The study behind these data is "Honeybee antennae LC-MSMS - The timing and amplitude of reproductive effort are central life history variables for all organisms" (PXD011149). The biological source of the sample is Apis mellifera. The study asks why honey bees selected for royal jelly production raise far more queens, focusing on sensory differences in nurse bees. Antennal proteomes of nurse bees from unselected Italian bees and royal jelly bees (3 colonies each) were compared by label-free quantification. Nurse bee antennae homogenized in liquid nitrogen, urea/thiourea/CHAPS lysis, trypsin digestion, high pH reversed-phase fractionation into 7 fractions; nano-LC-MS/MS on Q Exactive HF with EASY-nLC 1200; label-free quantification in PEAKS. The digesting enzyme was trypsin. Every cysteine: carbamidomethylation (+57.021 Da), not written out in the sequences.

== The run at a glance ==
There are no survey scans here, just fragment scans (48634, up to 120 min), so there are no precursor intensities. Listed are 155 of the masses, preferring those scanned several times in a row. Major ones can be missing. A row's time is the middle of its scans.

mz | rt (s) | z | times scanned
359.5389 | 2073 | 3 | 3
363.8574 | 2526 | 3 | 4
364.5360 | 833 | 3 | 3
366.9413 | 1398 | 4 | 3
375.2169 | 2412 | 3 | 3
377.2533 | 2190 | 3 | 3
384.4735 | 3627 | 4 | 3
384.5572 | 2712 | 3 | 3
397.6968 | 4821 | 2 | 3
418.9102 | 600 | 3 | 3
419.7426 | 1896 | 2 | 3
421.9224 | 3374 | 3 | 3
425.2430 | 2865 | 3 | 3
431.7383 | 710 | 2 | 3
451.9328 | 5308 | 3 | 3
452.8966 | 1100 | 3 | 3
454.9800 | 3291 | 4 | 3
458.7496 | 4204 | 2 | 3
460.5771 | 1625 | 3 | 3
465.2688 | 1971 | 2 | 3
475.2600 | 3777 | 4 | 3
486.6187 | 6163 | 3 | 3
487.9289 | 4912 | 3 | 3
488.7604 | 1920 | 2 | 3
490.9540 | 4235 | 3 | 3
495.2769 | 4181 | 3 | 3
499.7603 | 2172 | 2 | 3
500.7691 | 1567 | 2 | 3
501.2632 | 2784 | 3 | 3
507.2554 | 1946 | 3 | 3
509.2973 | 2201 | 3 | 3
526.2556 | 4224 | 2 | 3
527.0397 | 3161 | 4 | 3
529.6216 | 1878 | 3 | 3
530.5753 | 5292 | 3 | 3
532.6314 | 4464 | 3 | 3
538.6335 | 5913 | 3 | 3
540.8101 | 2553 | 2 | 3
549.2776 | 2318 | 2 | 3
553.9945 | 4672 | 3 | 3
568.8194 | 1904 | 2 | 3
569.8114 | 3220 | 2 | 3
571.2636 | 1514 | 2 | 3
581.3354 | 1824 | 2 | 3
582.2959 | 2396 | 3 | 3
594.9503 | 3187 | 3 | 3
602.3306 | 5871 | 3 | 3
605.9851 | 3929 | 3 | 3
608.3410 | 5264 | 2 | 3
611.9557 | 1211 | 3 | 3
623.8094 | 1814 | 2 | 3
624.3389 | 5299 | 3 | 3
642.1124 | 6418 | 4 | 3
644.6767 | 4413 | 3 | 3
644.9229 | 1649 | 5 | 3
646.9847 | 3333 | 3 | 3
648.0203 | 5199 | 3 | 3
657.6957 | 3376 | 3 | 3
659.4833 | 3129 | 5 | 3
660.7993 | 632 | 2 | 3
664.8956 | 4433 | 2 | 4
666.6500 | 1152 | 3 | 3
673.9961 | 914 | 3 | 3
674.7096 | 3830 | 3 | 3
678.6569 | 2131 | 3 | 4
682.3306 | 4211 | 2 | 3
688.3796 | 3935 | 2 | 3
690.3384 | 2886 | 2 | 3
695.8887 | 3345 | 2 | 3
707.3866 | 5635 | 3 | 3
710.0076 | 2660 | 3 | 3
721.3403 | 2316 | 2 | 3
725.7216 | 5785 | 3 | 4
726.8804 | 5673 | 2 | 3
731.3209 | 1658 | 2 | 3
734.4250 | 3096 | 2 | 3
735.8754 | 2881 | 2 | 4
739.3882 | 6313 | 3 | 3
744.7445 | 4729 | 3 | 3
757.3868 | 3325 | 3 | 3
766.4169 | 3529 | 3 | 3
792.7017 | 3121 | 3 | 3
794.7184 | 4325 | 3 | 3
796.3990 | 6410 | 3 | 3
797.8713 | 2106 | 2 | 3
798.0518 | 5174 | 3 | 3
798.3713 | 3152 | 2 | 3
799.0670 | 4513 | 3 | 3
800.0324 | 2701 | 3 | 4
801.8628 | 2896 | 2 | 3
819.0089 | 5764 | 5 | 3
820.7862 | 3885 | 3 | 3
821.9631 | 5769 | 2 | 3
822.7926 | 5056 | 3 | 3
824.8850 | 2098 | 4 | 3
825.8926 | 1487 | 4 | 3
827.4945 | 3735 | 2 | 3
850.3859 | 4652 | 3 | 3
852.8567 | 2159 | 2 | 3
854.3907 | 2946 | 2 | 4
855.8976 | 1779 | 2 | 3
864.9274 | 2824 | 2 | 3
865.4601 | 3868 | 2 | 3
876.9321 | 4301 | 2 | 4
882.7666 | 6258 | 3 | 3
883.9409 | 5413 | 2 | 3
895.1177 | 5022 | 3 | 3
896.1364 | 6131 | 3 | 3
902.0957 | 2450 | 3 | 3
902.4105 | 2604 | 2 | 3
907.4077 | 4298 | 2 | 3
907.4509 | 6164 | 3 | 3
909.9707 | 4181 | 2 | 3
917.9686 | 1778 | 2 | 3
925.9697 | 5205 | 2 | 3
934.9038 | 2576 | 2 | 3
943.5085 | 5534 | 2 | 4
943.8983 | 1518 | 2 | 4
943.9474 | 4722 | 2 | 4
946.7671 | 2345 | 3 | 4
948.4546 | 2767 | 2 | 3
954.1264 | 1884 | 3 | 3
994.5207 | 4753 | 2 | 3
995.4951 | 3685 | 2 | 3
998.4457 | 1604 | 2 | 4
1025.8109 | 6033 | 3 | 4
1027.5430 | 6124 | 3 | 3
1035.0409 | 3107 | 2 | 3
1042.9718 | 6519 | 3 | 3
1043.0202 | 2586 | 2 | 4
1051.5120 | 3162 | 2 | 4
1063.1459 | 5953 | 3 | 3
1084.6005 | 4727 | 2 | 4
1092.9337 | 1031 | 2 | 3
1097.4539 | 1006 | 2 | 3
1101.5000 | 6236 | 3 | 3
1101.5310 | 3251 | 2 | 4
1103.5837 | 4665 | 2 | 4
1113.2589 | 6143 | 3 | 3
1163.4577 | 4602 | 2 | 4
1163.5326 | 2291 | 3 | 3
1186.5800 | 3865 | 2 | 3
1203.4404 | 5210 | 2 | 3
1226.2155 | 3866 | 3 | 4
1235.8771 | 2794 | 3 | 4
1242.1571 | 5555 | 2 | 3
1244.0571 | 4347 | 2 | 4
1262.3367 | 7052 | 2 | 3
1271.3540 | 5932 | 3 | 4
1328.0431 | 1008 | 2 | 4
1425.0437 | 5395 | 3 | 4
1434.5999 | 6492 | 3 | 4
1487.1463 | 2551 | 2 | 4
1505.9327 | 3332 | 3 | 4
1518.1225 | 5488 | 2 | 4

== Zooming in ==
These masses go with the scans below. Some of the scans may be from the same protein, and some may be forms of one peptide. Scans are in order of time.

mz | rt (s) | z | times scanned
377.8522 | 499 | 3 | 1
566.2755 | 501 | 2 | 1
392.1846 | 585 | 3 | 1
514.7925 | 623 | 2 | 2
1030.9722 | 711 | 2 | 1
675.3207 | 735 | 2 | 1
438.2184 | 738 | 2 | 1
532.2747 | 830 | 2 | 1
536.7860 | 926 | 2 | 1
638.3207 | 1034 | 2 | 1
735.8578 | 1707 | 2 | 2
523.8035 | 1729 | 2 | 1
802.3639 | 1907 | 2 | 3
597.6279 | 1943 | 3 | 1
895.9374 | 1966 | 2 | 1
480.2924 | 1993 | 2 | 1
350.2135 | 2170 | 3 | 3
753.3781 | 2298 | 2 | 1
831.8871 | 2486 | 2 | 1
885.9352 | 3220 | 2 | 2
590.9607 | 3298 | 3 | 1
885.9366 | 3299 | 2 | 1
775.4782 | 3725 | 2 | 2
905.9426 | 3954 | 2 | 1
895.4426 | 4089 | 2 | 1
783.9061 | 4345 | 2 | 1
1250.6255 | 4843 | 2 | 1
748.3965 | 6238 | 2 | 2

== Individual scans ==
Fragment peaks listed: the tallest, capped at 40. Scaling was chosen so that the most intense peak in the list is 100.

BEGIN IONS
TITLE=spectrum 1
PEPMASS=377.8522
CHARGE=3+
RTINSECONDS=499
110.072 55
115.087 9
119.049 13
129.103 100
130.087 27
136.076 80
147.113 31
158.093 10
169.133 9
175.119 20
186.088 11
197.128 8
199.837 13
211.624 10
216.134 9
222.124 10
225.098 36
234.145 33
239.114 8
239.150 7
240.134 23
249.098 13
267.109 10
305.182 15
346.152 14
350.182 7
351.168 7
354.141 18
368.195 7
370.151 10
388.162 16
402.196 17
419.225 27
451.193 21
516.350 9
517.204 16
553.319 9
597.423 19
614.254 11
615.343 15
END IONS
Peak annotations: 147.113 -> y1 +K, 234.145 -> y2 +S, 305.182 -> y3 +A, 419.225 -> y4 +N, 615.343 -> y6 +PV, 388.162 -> b3 +YSH, 517.204 -> b4 +E, 614.254 -> b5 +P, 129.103 -> y1-H2O, 130.087 -> y1-NH3, 216.134 -> y2-H2O, 402.196 -> y4-NH3, 370.151 -> b3-H2O, 158.093 -> internal NA-CO, 169.133 -> internal PV-CO, 186.088 -> internal NA, 197.128 -> internal PV, 225.098 -> internal SH, 239.114 -> internal HE-CO, 249.098 -> internal HE-H2O, 267.109 -> internal HE, 354.141 -> internal SHE, 451.193 -> internal SHEP, 110.072 -> imm H, 136.076 -> imm Y
Best match: YSHEPVNASK
Confidence: 99%

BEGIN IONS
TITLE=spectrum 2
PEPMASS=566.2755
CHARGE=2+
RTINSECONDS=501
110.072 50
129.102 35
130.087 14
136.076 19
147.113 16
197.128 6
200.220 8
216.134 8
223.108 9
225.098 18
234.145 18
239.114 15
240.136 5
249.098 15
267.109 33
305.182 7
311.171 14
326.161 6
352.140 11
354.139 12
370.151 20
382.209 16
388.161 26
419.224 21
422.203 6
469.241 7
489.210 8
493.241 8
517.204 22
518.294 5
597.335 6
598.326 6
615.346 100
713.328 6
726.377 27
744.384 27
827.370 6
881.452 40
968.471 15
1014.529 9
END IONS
The same neutral mass as scan 1, in a different charge state and at about the same time. The peaks in common include that scan's b3, b4, y1, y2, y3, y4 and y6.
Peak annotations: 147.113 -> y1 +K, 234.145 -> y2 +S, 305.182 -> y3 +A, 419.224 -> y4 +N, 518.294 -> y5 +V, 615.346 -> y6 +P, 744.384 -> y7 +E, 881.452 -> y8 +H, 968.471 -> y9 +S, 388.161 -> b3 +YSH, 517.204 -> b4 +E, 713.328 -> b6 +PV, 827.370 -> b7 +N, 129.102 -> y1-H2O, 130.087 -> y1-NH3, 216.134 -> y2-H2O, 597.335 -> y6-H2O, 598.326 -> y6-NH3, 726.377 -> y7-H2O, 370.151 -> b3-H2O, 223.108 -> a2, 489.210 -> a4, 197.128 -> internal PV, 225.098 -> internal SH, 239.114 -> internal HE-CO, 249.098 -> internal HE-H2O, 267.109 -> internal HE, 311.171 -> internal PVN, 354.139 -> internal SHE, 382.209 -> internal PVNA, 469.241 -> internal PVNAS, 110.072 -> imm H, 136.076 -> imm Y
Best match: YSHEPVNASK
Confidence: 99%

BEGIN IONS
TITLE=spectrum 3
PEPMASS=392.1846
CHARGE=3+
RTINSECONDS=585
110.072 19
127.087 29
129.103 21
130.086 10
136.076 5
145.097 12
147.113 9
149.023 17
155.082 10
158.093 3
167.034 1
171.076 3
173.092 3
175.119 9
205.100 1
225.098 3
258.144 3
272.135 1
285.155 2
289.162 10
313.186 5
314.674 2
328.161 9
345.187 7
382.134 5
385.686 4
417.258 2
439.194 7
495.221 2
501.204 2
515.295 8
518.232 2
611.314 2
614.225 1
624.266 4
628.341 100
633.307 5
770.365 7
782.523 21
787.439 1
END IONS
Peak annotations: 147.113 -> y1 +K, 633.307 -> y5, 770.365 -> y6 +H, 385.686 -> y6(2+), 173.092 -> b2 +TA, 129.103 -> y1-H2O, 130.086 -> y1-NH3, 258.144 -> y2-H2O, 155.082 -> b2-H2O, 145.097 -> a2, 382.134 -> internal HED, 495.221 -> internal HEDL, 110.072 -> imm H
Best match: TATMHEDLEK
Confidence: 90%

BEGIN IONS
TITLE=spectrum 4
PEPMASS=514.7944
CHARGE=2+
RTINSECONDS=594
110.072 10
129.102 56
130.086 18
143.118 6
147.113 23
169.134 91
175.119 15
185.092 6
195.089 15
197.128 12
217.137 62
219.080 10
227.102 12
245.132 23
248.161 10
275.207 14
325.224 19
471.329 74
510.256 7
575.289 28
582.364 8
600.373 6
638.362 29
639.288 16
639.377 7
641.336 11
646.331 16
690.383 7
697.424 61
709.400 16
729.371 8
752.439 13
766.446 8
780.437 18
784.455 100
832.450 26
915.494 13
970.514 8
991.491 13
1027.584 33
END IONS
Peak annotations: 147.113 -> y1 +K, 275.207 -> y2 +K, 471.329 -> y4 +PV, 600.373 -> y5 +E, 697.424 -> y6 +P, 784.455 -> y7 +S, 915.494 -> y8 +M, 245.132 -> b2 +LM, 129.102 -> y1-H2O, 130.086 -> y1-NH3, 582.364 -> y5-H2O, 766.446 -> y7-H2O, 217.137 -> a2, 169.134 -> internal PV-CO, 185.092 -> internal SP, 197.128 -> internal PV, 219.080 -> internal MS, 227.102 -> internal PE, 325.224 -> internal PVK
Best match: LMSPEPVKK
Confidence: 99%

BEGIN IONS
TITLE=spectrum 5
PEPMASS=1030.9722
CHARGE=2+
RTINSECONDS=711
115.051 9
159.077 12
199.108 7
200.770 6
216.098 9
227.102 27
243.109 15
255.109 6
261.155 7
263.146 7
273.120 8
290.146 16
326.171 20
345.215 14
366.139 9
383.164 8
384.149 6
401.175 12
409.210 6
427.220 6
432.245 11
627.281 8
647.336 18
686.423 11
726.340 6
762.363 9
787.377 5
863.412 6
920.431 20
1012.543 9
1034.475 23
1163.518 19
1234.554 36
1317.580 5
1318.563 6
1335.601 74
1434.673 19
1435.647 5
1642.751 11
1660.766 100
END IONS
Peak annotations: 345.215 -> y3 +PTK, 432.245 -> y4 +S, 647.336 -> y6 +TN, 762.363 -> y7 +D, 863.412 -> y8 +T, 920.431 -> y9 +G, 1034.475 -> y10 +N, 1163.518 -> y11 +E, 1234.554 -> y12 +A, 1335.601 -> y13 +T, 1434.673 -> y14 +V, 1660.766 -> y16 +PE, 159.077 -> b2 +SA, 216.098 -> b3 +G, 273.120 -> b4 +G, 401.175 -> b5 +Q, 726.340 -> b8 +PEV, 1642.751 -> y16-H2O, 255.109 -> b4-H2O, 383.164 -> b5-H2O, 384.149 -> b5-NH3, 115.051 -> internal GG, 199.108 -> internal PT, 227.102 -> internal PE, 243.109 -> internal GGQ, 326.171 -> internal PEV, 427.220 -> internal PEVT
Best match: SAGGQPEVTAENGTDTNSPTK
Confidence: 99%

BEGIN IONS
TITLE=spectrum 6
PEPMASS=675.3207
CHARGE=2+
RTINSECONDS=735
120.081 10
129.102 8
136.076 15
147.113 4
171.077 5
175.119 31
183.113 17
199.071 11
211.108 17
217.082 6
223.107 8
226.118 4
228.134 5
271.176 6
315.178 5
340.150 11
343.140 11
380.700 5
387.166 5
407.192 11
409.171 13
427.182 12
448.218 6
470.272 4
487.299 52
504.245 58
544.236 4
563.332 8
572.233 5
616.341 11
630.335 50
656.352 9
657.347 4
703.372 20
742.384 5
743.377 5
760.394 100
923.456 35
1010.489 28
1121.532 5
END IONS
Peak annotations: 175.119 -> y1 +R, 487.299 -> y4 +PSK, 616.341 -> y5 +E, 703.372 -> y6 +S, 760.394 -> y7 +G, 380.700 -> y7(2+), 923.456 -> y8 +Y, 1010.489 -> y9 +S, 211.108 -> b2 +(-17.03)-QV, 340.150 -> b3 +E, 427.182 -> b4 +S, 470.272 -> y4-NH3, 742.384 -> y7-H2O, 409.171 -> b4-H2O, 572.233 -> b5-H2O, 183.113 -> a2, 199.071 -> internal ES-H2O, 217.082 -> internal ES, 136.076 -> imm Y
Best match: (-17.03)-QVESYGSEPSKR
Confidence: 99%

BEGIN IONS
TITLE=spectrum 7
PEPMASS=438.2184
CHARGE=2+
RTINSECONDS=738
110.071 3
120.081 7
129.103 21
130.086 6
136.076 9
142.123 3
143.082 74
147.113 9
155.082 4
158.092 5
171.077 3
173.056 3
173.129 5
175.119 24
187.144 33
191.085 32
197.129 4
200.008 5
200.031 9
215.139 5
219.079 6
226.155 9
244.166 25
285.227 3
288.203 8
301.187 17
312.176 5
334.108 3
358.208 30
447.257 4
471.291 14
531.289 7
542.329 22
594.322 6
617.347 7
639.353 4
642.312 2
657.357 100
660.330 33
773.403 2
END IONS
Peak annotations: 147.113 -> y1 +K, 244.166 -> y2 +P, 301.187 -> y3 +G, 358.208 -> y4 +G, 471.291 -> y5 +L, 542.329 -> y6 +A, 657.357 -> y7 +D, 219.079 -> b2 +SM, 334.108 -> b3 +D, 129.103 -> y1-H2O, 130.086 -> y1-NH3, 226.155 -> y2-H2O, 191.085 -> a2, 155.082 -> internal GP
Best match: SMDALGGPK
Confidence: 99%

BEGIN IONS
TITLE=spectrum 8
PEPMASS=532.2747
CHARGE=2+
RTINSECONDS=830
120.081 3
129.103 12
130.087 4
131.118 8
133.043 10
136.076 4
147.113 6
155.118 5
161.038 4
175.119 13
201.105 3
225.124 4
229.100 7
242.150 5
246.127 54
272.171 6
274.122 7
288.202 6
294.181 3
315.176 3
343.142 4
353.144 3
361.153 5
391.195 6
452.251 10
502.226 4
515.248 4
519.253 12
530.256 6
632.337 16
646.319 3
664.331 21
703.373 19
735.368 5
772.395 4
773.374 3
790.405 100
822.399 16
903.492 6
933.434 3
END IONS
Peak annotations: 147.113 -> y1 +K, 294.181 -> y2 +F, 452.251 -> y4 +GT, 664.331 -> y6 +PD, 735.368 -> y7 +A, 822.399 -> y8 +S, 242.150 -> b2 +LQ, 129.103 -> y1-H2O, 130.087 -> y1-NH3, 646.319 -> y6-H2O, 933.434 -> y9-NH3, 225.124 -> b2-NH3, 120.081 -> imm F
Best match: LQSAPDGTFK
Confidence: 99%
Further peaks fit a co-eluting peptide: CLSALQSER/2 at m/z 532.26, with 175.119 -> y1, 274.122 -> b2, 361.153 -> b3, 391.195 -> y3, 519.253 -> y4, 632.337 -> y5, 703.373 -> y6, 790.405 -> y7, 903.492 -> y8

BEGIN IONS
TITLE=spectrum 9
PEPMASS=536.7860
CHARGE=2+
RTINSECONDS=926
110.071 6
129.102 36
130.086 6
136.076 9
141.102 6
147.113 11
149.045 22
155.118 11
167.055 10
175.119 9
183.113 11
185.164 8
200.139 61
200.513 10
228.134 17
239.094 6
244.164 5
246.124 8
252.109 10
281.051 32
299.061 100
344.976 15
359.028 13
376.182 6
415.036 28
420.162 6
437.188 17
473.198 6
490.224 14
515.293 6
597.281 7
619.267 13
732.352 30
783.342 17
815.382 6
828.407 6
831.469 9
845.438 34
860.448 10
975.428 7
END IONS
Peak annotations: 147.113 -> y1 +K, 376.182 -> y3 +ND, 490.224 -> y4 +N, 619.267 -> y5 +E, 732.352 -> y6 +L, 845.438 -> y7 +I, 228.134 -> b2 +NI, 129.102 -> y1-H2O, 130.086 -> y1-NH3, 473.198 -> y4-NH3, 828.407 -> y7-NH3, 200.139 -> a2
Best match: NIILENNDK
Confidence: 99%

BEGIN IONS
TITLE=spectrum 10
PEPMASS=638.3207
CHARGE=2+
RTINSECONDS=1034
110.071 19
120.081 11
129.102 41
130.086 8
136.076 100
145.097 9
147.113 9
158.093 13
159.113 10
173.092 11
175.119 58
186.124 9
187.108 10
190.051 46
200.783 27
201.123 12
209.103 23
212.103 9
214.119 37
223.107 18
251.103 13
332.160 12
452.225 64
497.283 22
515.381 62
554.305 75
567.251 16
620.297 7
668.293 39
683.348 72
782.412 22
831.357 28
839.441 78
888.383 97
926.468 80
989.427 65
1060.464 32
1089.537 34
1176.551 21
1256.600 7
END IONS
Peak annotations: 175.119 -> y1 +R, 497.283 -> y5, 554.305 -> y6 +G, 683.348 -> y7 +E, 782.412 -> y8 +V, 839.441 -> y9 +G, 926.468 -> y10 +S, 1089.537 -> y11 +Y, 187.108 -> b2 +VS, 158.093 -> y1-NH3, 332.160 -> b3-H2O, 159.113 -> a2, 212.103 -> internal GPG, 223.107 -> internal SY-CO, 251.103 -> internal SY, 136.076 -> imm Y
Best match: VSYSGVEGPGPAR
Confidence: 99%
Further peaks fit a co-eluting peptide: GGVATGYTDYNR/2 at m/z 637.29, with 214.119 -> b3, 452.225 -> y3, 567.251 -> y4, 888.383 -> y7, 989.427 -> y8, 1060.464 -> y9

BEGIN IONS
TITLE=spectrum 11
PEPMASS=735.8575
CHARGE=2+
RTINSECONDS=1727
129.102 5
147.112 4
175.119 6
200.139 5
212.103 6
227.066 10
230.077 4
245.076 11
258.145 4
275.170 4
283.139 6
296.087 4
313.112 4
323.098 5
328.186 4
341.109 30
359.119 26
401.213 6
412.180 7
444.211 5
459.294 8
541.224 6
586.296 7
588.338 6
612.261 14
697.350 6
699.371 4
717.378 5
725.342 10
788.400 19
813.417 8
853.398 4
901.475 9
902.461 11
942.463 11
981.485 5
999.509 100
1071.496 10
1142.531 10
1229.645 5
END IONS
Peak annotations: 147.112 -> y1 +K, 275.170 -> y2 +Q, 459.294 -> y4 +AL, 588.338 -> y5 +E, 717.378 -> y6 +E, 902.461 -> y8 +NA, 999.509 -> y9 +P, 245.076 -> b2 +ED, 359.119 -> b3 +N, 129.102 -> y1-H2O, 258.145 -> y2-NH3, 699.371 -> y6-H2O, 981.485 -> y9-H2O, 227.066 -> b2-H2O, 341.109 -> b3-H2O, 212.103 -> internal PN, 230.077 -> internal DN, 283.139 -> internal PNA, 412.180 -> internal PNAE, 541.224 -> internal PNAEE, 612.261 -> internal PNAEEA
Best match: EDNLPNAEEALQK
Confidence: 99%

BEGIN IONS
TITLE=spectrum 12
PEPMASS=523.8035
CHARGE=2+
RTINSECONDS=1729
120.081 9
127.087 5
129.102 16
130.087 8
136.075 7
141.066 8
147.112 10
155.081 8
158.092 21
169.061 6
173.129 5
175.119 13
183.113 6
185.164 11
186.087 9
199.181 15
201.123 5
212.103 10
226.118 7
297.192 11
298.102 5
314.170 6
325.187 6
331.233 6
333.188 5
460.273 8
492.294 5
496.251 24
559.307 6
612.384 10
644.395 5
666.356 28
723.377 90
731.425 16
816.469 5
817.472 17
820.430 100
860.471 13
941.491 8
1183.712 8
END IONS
Peak annotations: 175.119 -> y1 +R, 333.188 -> y3 +GT, 496.251 -> y4 +Y, 666.356 -> y6 +GI, 723.377 -> y7 +G, 820.430 -> y8 +P, 158.092 -> y1-NH3, 199.181 -> a2, 127.087 -> internal PG-CO, 155.081 -> internal PG, 212.103 -> internal PGG, 325.187 -> internal LPGG, 136.075 -> imm Y
Best match: LLPGGIYGTR
Confidence: 99%

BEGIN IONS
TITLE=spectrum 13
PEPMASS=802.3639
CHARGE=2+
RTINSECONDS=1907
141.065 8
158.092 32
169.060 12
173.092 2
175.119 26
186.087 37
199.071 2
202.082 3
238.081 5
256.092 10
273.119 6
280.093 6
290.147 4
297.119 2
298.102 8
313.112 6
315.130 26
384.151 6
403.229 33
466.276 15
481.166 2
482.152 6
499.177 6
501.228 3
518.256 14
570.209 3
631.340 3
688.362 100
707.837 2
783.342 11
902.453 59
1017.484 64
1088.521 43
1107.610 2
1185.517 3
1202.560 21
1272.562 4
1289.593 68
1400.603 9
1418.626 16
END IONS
Peak annotations: 175.119 -> y1 +R, 290.147 -> y2 +D, 403.229 -> y3 +L, 518.256 -> y4 +D, 631.340 -> y5 +L, 688.362 -> y6 +G, 902.453 -> y8 +VD, 1017.484 -> y9 +D, 1088.521 -> y10 +A, 1202.560 -> y11 +N, 1289.593 -> y12 +S, 1418.626 -> y13 +E, 186.087 -> b2 +NA, 315.130 -> b3 +E, 273.119 -> y2-NH3, 501.228 -> y4-NH3, 1272.562 -> y12-NH3, 169.060 -> b2-NH3, 297.119 -> b3-H2O, 298.102 -> b3-NH3, 384.151 -> b4-H2O, 499.177 -> b5-NH3, 570.209 -> b6-NH3, 158.092 -> a2, 202.082 -> internal SN
Best match: NAESNADVDGLDLDR
Confidence: 99%

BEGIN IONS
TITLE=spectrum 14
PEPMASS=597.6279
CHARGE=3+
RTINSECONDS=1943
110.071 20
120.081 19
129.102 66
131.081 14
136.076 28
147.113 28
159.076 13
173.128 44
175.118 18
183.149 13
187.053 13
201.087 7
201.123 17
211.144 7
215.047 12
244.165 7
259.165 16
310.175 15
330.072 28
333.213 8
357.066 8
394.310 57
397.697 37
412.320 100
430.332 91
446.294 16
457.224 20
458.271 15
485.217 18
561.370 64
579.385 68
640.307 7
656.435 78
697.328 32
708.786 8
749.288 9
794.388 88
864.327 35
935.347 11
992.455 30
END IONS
Peak annotations: 147.113 -> y1 +K, 333.213 -> y3 +SV, 446.294 -> y4 +L, 656.435 -> y6 +PL, 749.288 -> b7, 864.327 -> b8 +D, 935.347 -> b9 +A, 129.102 -> y1-H2O
Best match: KDDSTSDDAAEPLLSVK
Confidence: 90%

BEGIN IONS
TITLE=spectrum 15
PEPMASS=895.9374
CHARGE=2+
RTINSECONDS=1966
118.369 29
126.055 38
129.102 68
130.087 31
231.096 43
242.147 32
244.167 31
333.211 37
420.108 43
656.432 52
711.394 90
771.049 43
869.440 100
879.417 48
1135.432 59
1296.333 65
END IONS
Peak annotations: 333.211 -> y3 +SVK, 656.432 -> y6 +PLL, 1135.432 -> b11, 129.102 -> y1-H2O, 130.087 -> y1-NH3
Best match: KDDSTSDDAAEPLLSVK
Confidence: 60%

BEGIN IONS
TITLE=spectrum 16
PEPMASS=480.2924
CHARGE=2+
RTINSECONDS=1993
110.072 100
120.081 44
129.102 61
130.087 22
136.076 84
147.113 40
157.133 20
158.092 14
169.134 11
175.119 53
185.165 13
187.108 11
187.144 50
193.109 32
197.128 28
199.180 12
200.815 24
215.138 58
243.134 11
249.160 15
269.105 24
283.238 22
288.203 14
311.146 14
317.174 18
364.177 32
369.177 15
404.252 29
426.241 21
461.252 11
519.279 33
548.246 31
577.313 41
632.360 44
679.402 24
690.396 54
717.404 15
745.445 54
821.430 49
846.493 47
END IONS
Peak annotations: 147.113 -> y1 +K, 404.252 -> y4 +GTV, 519.279 -> y5 +D, 632.360 -> y6 +L, 745.445 -> y7 +L, 846.493 -> y8 +T, 215.138 -> b2 +IT, 129.102 -> y1-H2O, 130.087 -> y1-NH3, 197.128 -> b2-H2O, 187.144 -> a2
Best match: ITLLDGTVK
Confidence: 99%

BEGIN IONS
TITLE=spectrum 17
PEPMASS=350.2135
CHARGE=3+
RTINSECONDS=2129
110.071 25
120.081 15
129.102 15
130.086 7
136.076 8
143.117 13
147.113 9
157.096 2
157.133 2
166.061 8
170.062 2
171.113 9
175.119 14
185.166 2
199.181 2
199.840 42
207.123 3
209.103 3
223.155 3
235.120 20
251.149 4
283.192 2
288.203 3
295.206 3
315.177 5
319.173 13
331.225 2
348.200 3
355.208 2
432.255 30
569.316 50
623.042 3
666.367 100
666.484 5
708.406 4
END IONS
Peak annotations: 175.119 -> y1 +R, 319.173 -> y3 +GS, 432.255 -> y4 +L, 569.316 -> y5 +H, 666.367 -> y6 +P, 157.096 -> b2 +VG, 129.102 -> a2, 143.117 -> internal GL-CO, 171.113 -> internal GL, 207.123 -> internal PH-CO, 223.155 -> internal HL-CO, 235.120 -> internal PH, 251.149 -> internal HL, 348.200 -> internal LPH, 110.071 -> imm H
Best match: VGLLPHLGSR
Confidence: 99%

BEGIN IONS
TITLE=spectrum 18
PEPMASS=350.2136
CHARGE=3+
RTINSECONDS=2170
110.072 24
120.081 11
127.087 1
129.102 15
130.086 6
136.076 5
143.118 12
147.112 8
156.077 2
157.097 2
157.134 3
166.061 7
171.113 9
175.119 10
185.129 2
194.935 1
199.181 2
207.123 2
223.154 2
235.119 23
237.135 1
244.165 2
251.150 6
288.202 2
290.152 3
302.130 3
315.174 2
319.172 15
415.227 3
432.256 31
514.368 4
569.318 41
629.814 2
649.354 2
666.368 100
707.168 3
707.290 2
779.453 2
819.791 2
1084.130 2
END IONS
Same precursor as scan 17. The peaks in common include that scan's b2, y1, y3, y4, y5 and y6.
Peak annotations: 175.119 -> y1 +R, 319.172 -> y3 +GS, 432.256 -> y4 +L, 569.318 -> y5 +H, 666.368 -> y6 +P, 779.453 -> y7 +L, 157.097 -> b2 +VG, 415.227 -> y4-NH3, 129.102 -> a2, 143.118 -> internal GL-CO, 171.113 -> internal GL, 207.123 -> internal PH-CO, 223.154 -> internal HL-CO, 235.119 -> internal PH, 251.150 -> internal HL, 110.072 -> imm H
Best match: VGLLPHLGSR
Confidence: 99%

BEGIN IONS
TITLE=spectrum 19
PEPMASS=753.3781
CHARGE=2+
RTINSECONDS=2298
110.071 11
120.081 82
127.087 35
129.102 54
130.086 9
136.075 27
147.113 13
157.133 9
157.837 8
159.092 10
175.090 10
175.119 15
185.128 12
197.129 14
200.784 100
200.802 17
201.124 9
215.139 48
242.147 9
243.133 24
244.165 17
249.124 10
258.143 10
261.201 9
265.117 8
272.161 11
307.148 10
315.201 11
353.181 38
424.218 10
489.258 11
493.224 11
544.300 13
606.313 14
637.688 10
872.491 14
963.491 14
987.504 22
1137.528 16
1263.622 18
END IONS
Peak annotations: 147.113 -> y1 +K, 244.165 -> y2 +P, 315.201 -> y3 +A, 544.300 -> y5 +TQ, 872.491 -> y8 +SQL, 987.504 -> y9 +D, 1263.622 -> y11 +FE, 243.133 -> b2 +EL, 129.102 -> y1-H2O, 130.086 -> y1-NH3, 215.139 -> a2, 120.081 -> imm F
Best match: ELFEDSQLTQAPK
Confidence: 99%

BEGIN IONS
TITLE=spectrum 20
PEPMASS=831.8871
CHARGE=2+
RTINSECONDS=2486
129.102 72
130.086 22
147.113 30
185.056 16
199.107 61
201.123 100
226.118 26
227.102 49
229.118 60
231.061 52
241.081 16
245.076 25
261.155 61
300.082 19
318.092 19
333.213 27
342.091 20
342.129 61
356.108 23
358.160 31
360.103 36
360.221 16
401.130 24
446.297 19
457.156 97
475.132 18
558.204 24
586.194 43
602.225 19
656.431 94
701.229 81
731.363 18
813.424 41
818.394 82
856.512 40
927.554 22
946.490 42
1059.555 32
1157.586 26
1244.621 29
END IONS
Compared with scan 14, this peptide measures about 128.10 Da lighter. The peaks in common include that scan's y1, y3, y4 and y6.
Peak annotations: 147.113 -> y1 +K, 333.213 -> y3 +SV, 446.297 -> y4 +L, 656.431 -> y6 +PL, 856.512 -> y8 +AE, 927.554 -> y9 +A, 1244.621 -> y12 +SDD, 231.061 -> b2 +DD, 318.092 -> b3 +S, 129.102 -> y1-H2O, 130.086 -> y1-NH3, 300.082 -> b3-H2O, 401.130 -> b4-H2O
Best match: DDSTSDDAAEPLLSVK
Confidence: 99%
Further peaks fit a co-eluting peptide: DLEEDLKSGANEVNK/2 at m/z 830.90, with 229.118 -> b2, 261.155 -> y2, 358.160 -> b3, 360.221 -> y3, 602.225 -> b5, 731.363 -> y7, 818.394 -> y8, 946.490 -> y9

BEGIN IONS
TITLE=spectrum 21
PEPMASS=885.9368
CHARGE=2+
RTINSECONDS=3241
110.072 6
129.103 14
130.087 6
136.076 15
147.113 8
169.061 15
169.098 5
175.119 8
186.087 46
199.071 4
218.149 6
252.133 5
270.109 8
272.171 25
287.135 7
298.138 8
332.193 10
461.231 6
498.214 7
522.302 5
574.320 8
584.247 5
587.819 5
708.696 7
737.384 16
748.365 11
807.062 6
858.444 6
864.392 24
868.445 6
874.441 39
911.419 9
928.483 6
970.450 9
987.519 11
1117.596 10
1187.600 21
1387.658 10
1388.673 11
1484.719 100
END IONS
Peak annotations: 147.113 -> y1 +K, 218.149 -> y2 +A, 332.193 -> y3 +N, 461.231 -> y4 +E, 574.320 -> y5 +L, 737.384 -> y6 +Y, 874.441 -> y7 +H, 987.519 -> y8 +L, 1187.600 -> y10 +AE, 1484.719 -> y13 +PAE, 186.087 -> b2 +GQ, 287.135 -> b3 +T, 129.103 -> y1-H2O, 130.087 -> y1-NH3, 169.061 -> b2-NH3, 270.109 -> b3-NH3, 169.098 -> internal PA, 298.138 -> internal PAE, 110.072 -> imm H, 136.076 -> imm Y
Best match: GQTPAEAELHYLENAK
Confidence: 99%

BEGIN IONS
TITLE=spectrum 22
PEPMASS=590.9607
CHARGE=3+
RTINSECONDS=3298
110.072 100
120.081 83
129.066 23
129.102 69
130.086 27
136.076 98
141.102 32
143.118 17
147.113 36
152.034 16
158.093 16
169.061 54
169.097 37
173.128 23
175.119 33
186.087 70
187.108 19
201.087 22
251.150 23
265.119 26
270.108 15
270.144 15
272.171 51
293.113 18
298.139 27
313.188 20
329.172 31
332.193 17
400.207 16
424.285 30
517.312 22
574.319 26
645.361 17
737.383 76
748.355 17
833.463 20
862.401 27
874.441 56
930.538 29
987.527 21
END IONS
Same neutral mass as scan 21, at another charge. Recurring here: scan 21's b2, y1, y3, y5, y6, y7 and y8.
Peak annotations: 147.113 -> y1 +K, 332.193 -> y3 +NA, 574.319 -> y5 +LE, 737.383 -> y6 +Y, 874.441 -> y7 +H, 987.527 -> y8 +L, 186.087 -> b2 +GQ, 129.102 -> y1-H2O, 130.086 -> y1-NH3, 169.061 -> b2-NH3, 270.108 -> b3-NH3, 158.093 -> a2, 141.102 -> internal PA-CO, 169.097 -> internal PA, 201.087 -> internal AE, 251.150 -> internal LH, 270.144 -> internal TPA, 298.139 -> internal PAE, 110.072 -> imm H, 136.076 -> imm Y
Best match: GQTPAEAELHYLENAK
Confidence: 90%

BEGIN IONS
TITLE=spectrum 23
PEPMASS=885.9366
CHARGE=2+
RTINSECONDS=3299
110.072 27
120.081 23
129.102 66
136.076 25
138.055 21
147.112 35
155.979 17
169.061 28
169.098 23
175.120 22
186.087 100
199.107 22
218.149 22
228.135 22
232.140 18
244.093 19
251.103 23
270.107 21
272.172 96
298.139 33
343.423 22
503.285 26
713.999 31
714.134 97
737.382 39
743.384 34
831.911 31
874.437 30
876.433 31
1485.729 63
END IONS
Same precursor as scan 21. Shared peaks include scan 21's b2, y1, y2, y6 and y7.
Peak annotations: 147.112 -> y1 +K, 218.149 -> y2 +A, 737.382 -> y6, 874.437 -> y7 +H, 186.087 -> b2 +GQ, 129.102 -> y1-H2O, 169.061 -> b2-NH3, 270.107 -> b3-NH3, 298.139 -> internal PAE, 110.072 -> imm H, 136.076 -> imm Y
Best match: GQTPAEAELHYLENAK
Confidence: 90%

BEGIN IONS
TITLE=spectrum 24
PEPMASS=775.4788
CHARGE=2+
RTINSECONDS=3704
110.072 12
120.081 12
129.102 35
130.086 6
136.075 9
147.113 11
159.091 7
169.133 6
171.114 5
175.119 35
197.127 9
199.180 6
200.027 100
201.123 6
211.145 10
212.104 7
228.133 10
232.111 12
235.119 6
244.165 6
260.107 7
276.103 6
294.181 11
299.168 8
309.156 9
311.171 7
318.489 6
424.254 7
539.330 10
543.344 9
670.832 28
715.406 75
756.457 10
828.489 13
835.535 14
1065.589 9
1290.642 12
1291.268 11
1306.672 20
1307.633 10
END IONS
Peak annotations: 147.113 -> y1 +K, 294.181 -> y2 +F, 715.406 -> y7, 828.489 -> y8 +L, 835.535 -> b9, 129.102 -> y1-H2O, 130.086 -> y1-NH3, 228.133 -> internal GGI, 299.168 -> internal GGIA, 309.156 -> internal PPGG, 311.171 -> internal PVGG, 424.254 -> internal PVGGI, 120.081 -> imm F
Best match: KPVGGIAVLPPGGLFK
Confidence: 90%

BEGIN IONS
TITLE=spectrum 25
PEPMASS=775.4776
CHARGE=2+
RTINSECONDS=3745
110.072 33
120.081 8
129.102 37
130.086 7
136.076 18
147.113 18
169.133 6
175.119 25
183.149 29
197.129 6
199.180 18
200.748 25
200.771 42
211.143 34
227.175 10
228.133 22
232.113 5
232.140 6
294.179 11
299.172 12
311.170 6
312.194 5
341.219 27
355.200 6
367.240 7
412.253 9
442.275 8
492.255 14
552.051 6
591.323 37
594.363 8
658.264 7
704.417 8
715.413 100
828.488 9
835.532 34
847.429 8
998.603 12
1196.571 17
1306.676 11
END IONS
The same precursor as scan 24. Recurring here: that scan's b9, y1, y2, y7 and y8.
Peak annotations: 147.113 -> y1 +K, 294.179 -> y2 +F, 715.413 -> y7, 828.488 -> y8 +L, 998.603 -> y10 +AV, 835.532 -> b9, 129.102 -> y1-H2O, 130.086 -> y1-NH3, 228.133 -> internal GGI, 299.172 -> internal GGIA, 311.170 -> internal PVGG, 341.219 -> internal GIAV, 120.081 -> imm F
Best match: KPVGGIAVLPPGGLFK
Confidence: 90%

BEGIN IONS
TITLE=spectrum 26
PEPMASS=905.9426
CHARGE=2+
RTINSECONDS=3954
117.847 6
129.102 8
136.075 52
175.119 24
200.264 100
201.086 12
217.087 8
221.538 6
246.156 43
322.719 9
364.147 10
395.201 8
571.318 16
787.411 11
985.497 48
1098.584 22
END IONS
Peak annotations: 175.119 -> y1 +R, 246.156 -> y2 +A, 571.318 -> y5 +PID, 985.497 -> y9, 1098.584 -> y10 +L, 201.086 -> b2 +EA, 364.147 -> b3 +Y, 136.075 -> imm Y
Best match: EAYYWLAQNTPIDAR
Confidence: 99%

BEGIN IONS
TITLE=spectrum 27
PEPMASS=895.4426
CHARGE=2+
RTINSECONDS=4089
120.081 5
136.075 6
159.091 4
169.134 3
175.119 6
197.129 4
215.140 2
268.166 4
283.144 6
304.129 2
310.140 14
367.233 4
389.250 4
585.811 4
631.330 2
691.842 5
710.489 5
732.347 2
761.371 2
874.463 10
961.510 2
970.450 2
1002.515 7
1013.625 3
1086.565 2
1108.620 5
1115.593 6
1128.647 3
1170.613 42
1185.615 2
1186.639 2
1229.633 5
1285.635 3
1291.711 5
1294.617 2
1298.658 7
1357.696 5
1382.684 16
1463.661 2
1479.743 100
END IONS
Peak annotations: 175.119 -> y1 +R, 389.250 -> y3 +IT, 761.371 -> y6 +QED, 874.463 -> y7 +L, 1002.515 -> y8 +Q, 1170.613 -> y10 +PA, 585.811 -> y10(2+), 1285.635 -> y11 +D, 1382.684 -> y12 +P, 691.842 -> y12(2+), 1479.743 -> y13 +P, 283.144 -> a2, 197.129 -> internal IT-H2O, 215.140 -> internal IT, 310.140 -> internal PPD, 120.081 -> imm F, 136.075 -> imm Y
Best match: FYPPDPAQLQEDITR
Confidence: 99%

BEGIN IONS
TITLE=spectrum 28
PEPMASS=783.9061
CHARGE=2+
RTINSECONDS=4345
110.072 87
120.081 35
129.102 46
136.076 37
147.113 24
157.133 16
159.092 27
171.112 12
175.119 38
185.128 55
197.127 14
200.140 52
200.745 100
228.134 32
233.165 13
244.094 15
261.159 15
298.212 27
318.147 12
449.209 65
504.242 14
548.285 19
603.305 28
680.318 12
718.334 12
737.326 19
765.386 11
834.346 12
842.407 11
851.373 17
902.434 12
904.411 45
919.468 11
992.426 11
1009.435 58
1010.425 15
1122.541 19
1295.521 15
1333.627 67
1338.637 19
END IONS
Peak annotations: 147.113 -> y1 +K, 680.318 -> y5, 737.326 -> y6 +G, 851.373 -> y7 +N, 1009.435 -> y9 +SA, 1122.541 -> y10 +I, 185.128 -> b2 +IA, 298.212 -> b3 +L, 129.102 -> y1-H2O, 834.346 -> y7-NH3, 904.411 -> y8-H2O, 992.426 -> y9-NH3, 157.133 -> a2, 120.081 -> imm F
Best match: IALFISANGPECFK
Confidence: 99%

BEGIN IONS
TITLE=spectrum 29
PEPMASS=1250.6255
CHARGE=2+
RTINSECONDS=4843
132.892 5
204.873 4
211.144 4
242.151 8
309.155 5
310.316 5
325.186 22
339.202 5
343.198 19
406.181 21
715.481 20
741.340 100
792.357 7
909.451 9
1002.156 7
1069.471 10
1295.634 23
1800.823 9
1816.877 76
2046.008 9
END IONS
Peak annotations: 406.181 -> y3 +CAR, 792.357 -> y7, 1069.471 -> y9 +YN, 1295.634 -> y11 +LL, 1816.877 -> y17, 242.151 -> b2 +LQ, 343.198 -> b3 +T, 325.186 -> b3-H2O, 211.144 -> internal PI
Best match: LQTMPIPGPNGVLLYNGTIDCAR
Confidence: 90%

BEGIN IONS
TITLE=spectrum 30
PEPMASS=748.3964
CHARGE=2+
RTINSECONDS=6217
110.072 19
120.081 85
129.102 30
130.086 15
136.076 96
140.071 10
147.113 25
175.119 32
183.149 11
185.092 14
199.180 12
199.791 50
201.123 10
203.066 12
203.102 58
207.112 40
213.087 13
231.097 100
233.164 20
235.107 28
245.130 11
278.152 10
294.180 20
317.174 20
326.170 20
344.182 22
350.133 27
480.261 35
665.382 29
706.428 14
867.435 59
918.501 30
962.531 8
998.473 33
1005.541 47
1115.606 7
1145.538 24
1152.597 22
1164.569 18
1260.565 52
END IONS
Peak annotations: 147.113 -> y1 +K, 294.180 -> y2 +F, 480.261 -> y3 +W, 706.428 -> y5 +LL, 918.501 -> y7 +PD, 1005.541 -> y8 +S, 1152.597 -> y9 +F, 231.097 -> b2 +TE, 344.182 -> b3 +L, 129.102 -> y1-H2O, 130.086 -> y1-NH3, 213.087 -> b2-H2O, 326.170 -> b3-H2O, 203.102 -> a2, 185.092 -> internal SP, 207.112 -> internal FS-CO, 235.107 -> internal FS, 120.081 -> imm F
Best match: TELFSPDLLWFK
Confidence: 99%

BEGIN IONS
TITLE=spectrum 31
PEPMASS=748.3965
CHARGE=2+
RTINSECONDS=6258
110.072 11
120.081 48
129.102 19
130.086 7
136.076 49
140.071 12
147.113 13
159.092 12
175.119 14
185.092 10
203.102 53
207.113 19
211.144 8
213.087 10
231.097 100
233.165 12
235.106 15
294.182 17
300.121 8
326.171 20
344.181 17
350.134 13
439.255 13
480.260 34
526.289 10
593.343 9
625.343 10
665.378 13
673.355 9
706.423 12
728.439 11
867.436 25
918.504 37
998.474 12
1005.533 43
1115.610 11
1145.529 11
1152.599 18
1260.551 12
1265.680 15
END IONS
Same precursor as scan 30. Recurring here: scan 30's b3, y1, y2, y3, y5, y7, y8 and y9.
Peak annotations: 147.113 -> y1 +K, 294.182 -> y2 +F, 480.260 -> y3 +W, 593.343 -> y4 +L, 706.423 -> y5 +L, 918.504 -> y7 +PD, 1005.533 -> y8 +S, 1152.599 -> y9 +F, 1265.680 -> y10 +L, 231.097 -> b2 +TE, 344.181 -> b3 +L, 129.102 -> y1-H2O, 130.086 -> y1-NH3, 213.087 -> b2-H2O, 326.171 -> b3-H2O, 203.102 -> a2, 185.092 -> internal SP, 207.113 -> internal FS-CO, 235.106 -> internal FS, 300.121 -> internal SPD, 439.255 -> internal PDLL, 120.081 -> imm F, 159.092 -> imm W
Best match: TELFSPDLLWFK
Confidence: 99%

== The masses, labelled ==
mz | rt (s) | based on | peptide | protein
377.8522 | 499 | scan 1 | YSHEPVNASK | Large ribosomal subunit protein uL22 (A0A7M7TFH1)
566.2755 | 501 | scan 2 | YSHEPVNASK | Large ribosomal subunit protein uL22 (A0A7M7TFH1)
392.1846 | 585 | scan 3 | TATMHEDLEK | Moesin/ezrin/radixin homolog 1 (A0A7M7L620)
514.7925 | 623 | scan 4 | LMSPEPVKK | Moesin/ezrin/radixin homolog 1 (A0A7M7L620)
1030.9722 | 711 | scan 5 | SAGGQPEVTAENGTDTNSPTK | Moesin/ezrin/radixin homolog 1 (A0A7M7L620)
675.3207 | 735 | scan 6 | (-17.03)-QVESYGSEPSKR | Moesin/ezrin/radixin homolog 1 (A0A7M7L620)
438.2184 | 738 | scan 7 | SMDALGGPK | Moesin/ezrin/radixin homolog 1 (A0A7M7L620)
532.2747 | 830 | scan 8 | LQSAPDGTFK | Congested-like trachea protein isoform X1 (A0A7M7LMF0)
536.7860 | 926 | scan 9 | NIILENNDK | Moesin/ezrin/radixin homolog 1 (A0A7M7L620)
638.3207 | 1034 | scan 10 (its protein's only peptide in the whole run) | VSYSGVEGPGPAR | Glycerophosphodiester phosphodiesterase 1 isoform X1 (A0A7M7IP28) (rests on one peptide)
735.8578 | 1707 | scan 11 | EDNLPNAEEALQK | LOW QUALITY PROTEIN: interferon-related developmental regulator 1-like (A0A7M7IGH2)
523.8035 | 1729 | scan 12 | LLPGGIYGTR | Poly(U)-specific endoribonuclease homolog (A0A7M7RBC3)
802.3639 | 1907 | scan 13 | NAESNADVDGLDLDR | Large ribosomal subunit protein uL22 (A0A7M7TFH1)
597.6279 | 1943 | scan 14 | KDDSTSDDAAEPLLSVK | Poly(U)-specific endoribonuclease homolog (A0A7M7RBC3)
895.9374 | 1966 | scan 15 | KDDSTSDDAAEPLLSVK (uncertain) | Poly(U)-specific endoribonuclease homolog (A0A7M7RBC3), if the peptide is right
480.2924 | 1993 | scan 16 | ITLLDGTVK | Moesin/ezrin/radixin homolog 1 (A0A7M7L620)
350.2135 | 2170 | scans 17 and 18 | VGLLPHLGSR | Moesin/ezrin/radixin homolog 1 (A0A7M7L620)
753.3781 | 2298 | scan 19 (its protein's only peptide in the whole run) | ELFEDSQLTQAPK | ATPase family AAA domain-containing protein 1-B (A0A7M7TFE4) (rests on one peptide)
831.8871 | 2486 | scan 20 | DDSTSDDAAEPLLSVK | Poly(U)-specific endoribonuclease homolog (A0A7M7RBC3)
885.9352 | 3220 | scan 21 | GQTPAEAELHYLENAK | Moesin/ezrin/radixin homolog 1 (A0A7M7L620)
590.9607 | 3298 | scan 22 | GQTPAEAELHYLENAK | Moesin/ezrin/radixin homolog 1 (A0A7M7L620)
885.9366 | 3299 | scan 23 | GQTPAEAELHYLENAK | Moesin/ezrin/radixin homolog 1 (A0A7M7L620)
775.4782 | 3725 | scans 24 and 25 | KPVGGIAVLPPGGLFK | Moesin/ezrin/radixin homolog 1 (A0A7M7L620)
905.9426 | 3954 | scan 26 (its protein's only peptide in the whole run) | EAYYWLAQNTPIDAR | STT3B (rests on one peptide)
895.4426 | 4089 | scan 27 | FYPPDPAQLQEDITR | Moesin/ezrin/radixin homolog 1 (A0A7M7L620)
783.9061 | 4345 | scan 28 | IALFISANGPECFK | LOW QUALITY PROTEIN: interferon-related developmental regulator 1-like (A0A7M7IGH2)
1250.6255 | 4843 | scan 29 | LQTMPIPGPNGVLLYNGTIDCAR | Congested-like trachea protein isoform X1 (A0A7M7LMF0)
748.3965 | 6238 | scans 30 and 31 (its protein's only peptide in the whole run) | TELFSPDLLWFK | Uncharacterized protein LOC408641 (A0A7M7R2N9) (rests on one peptide)

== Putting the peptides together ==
- Scans 1, 2 and 13: 2 peptides of Large ribosomal subunit protein uL22 (413470, A0A7M7TFH1). These scans cover residues 4-13 and 97-111 of its 185 residues.
- Scans 3, 4, 5, 6, 7, 9, 16, 17, 18, 21, 22, 23, 24, 25 and 27: 11 peptides of Moesin/ezrin/radixin homolog 1 (LOC408792, A0A7M7L620). These scans cover residues 7-27, 40-48, 114-128, 202-217, 315-333, 369-389, 448-463, 514-522 and 773-782 of its 989 residues.
- Scans 8 and 29: 2 peptides of Congested-like trachea protein isoform X1 (552361, A0A7M7LMF0). These scans cover residues 35-57 and 229-238 of its 290 residues.
- Scans 11 and 28: 2 peptides of LOW QUALITY PROTEIN: interferon-related developmental regulator 1-like (LOC409368, A0A7M7IGH2). These scans cover residues 24-36 and 180-193 of its 737 residues.
- Scans 12, 14 and 20: 3 peptides of Poly(U)-specific endoribonuclease homolog (LOC552734, A0A7M7RBC3). These scans cover residues 232-241 and 366-382 of its 597 residues. Scan 15 may belong here too.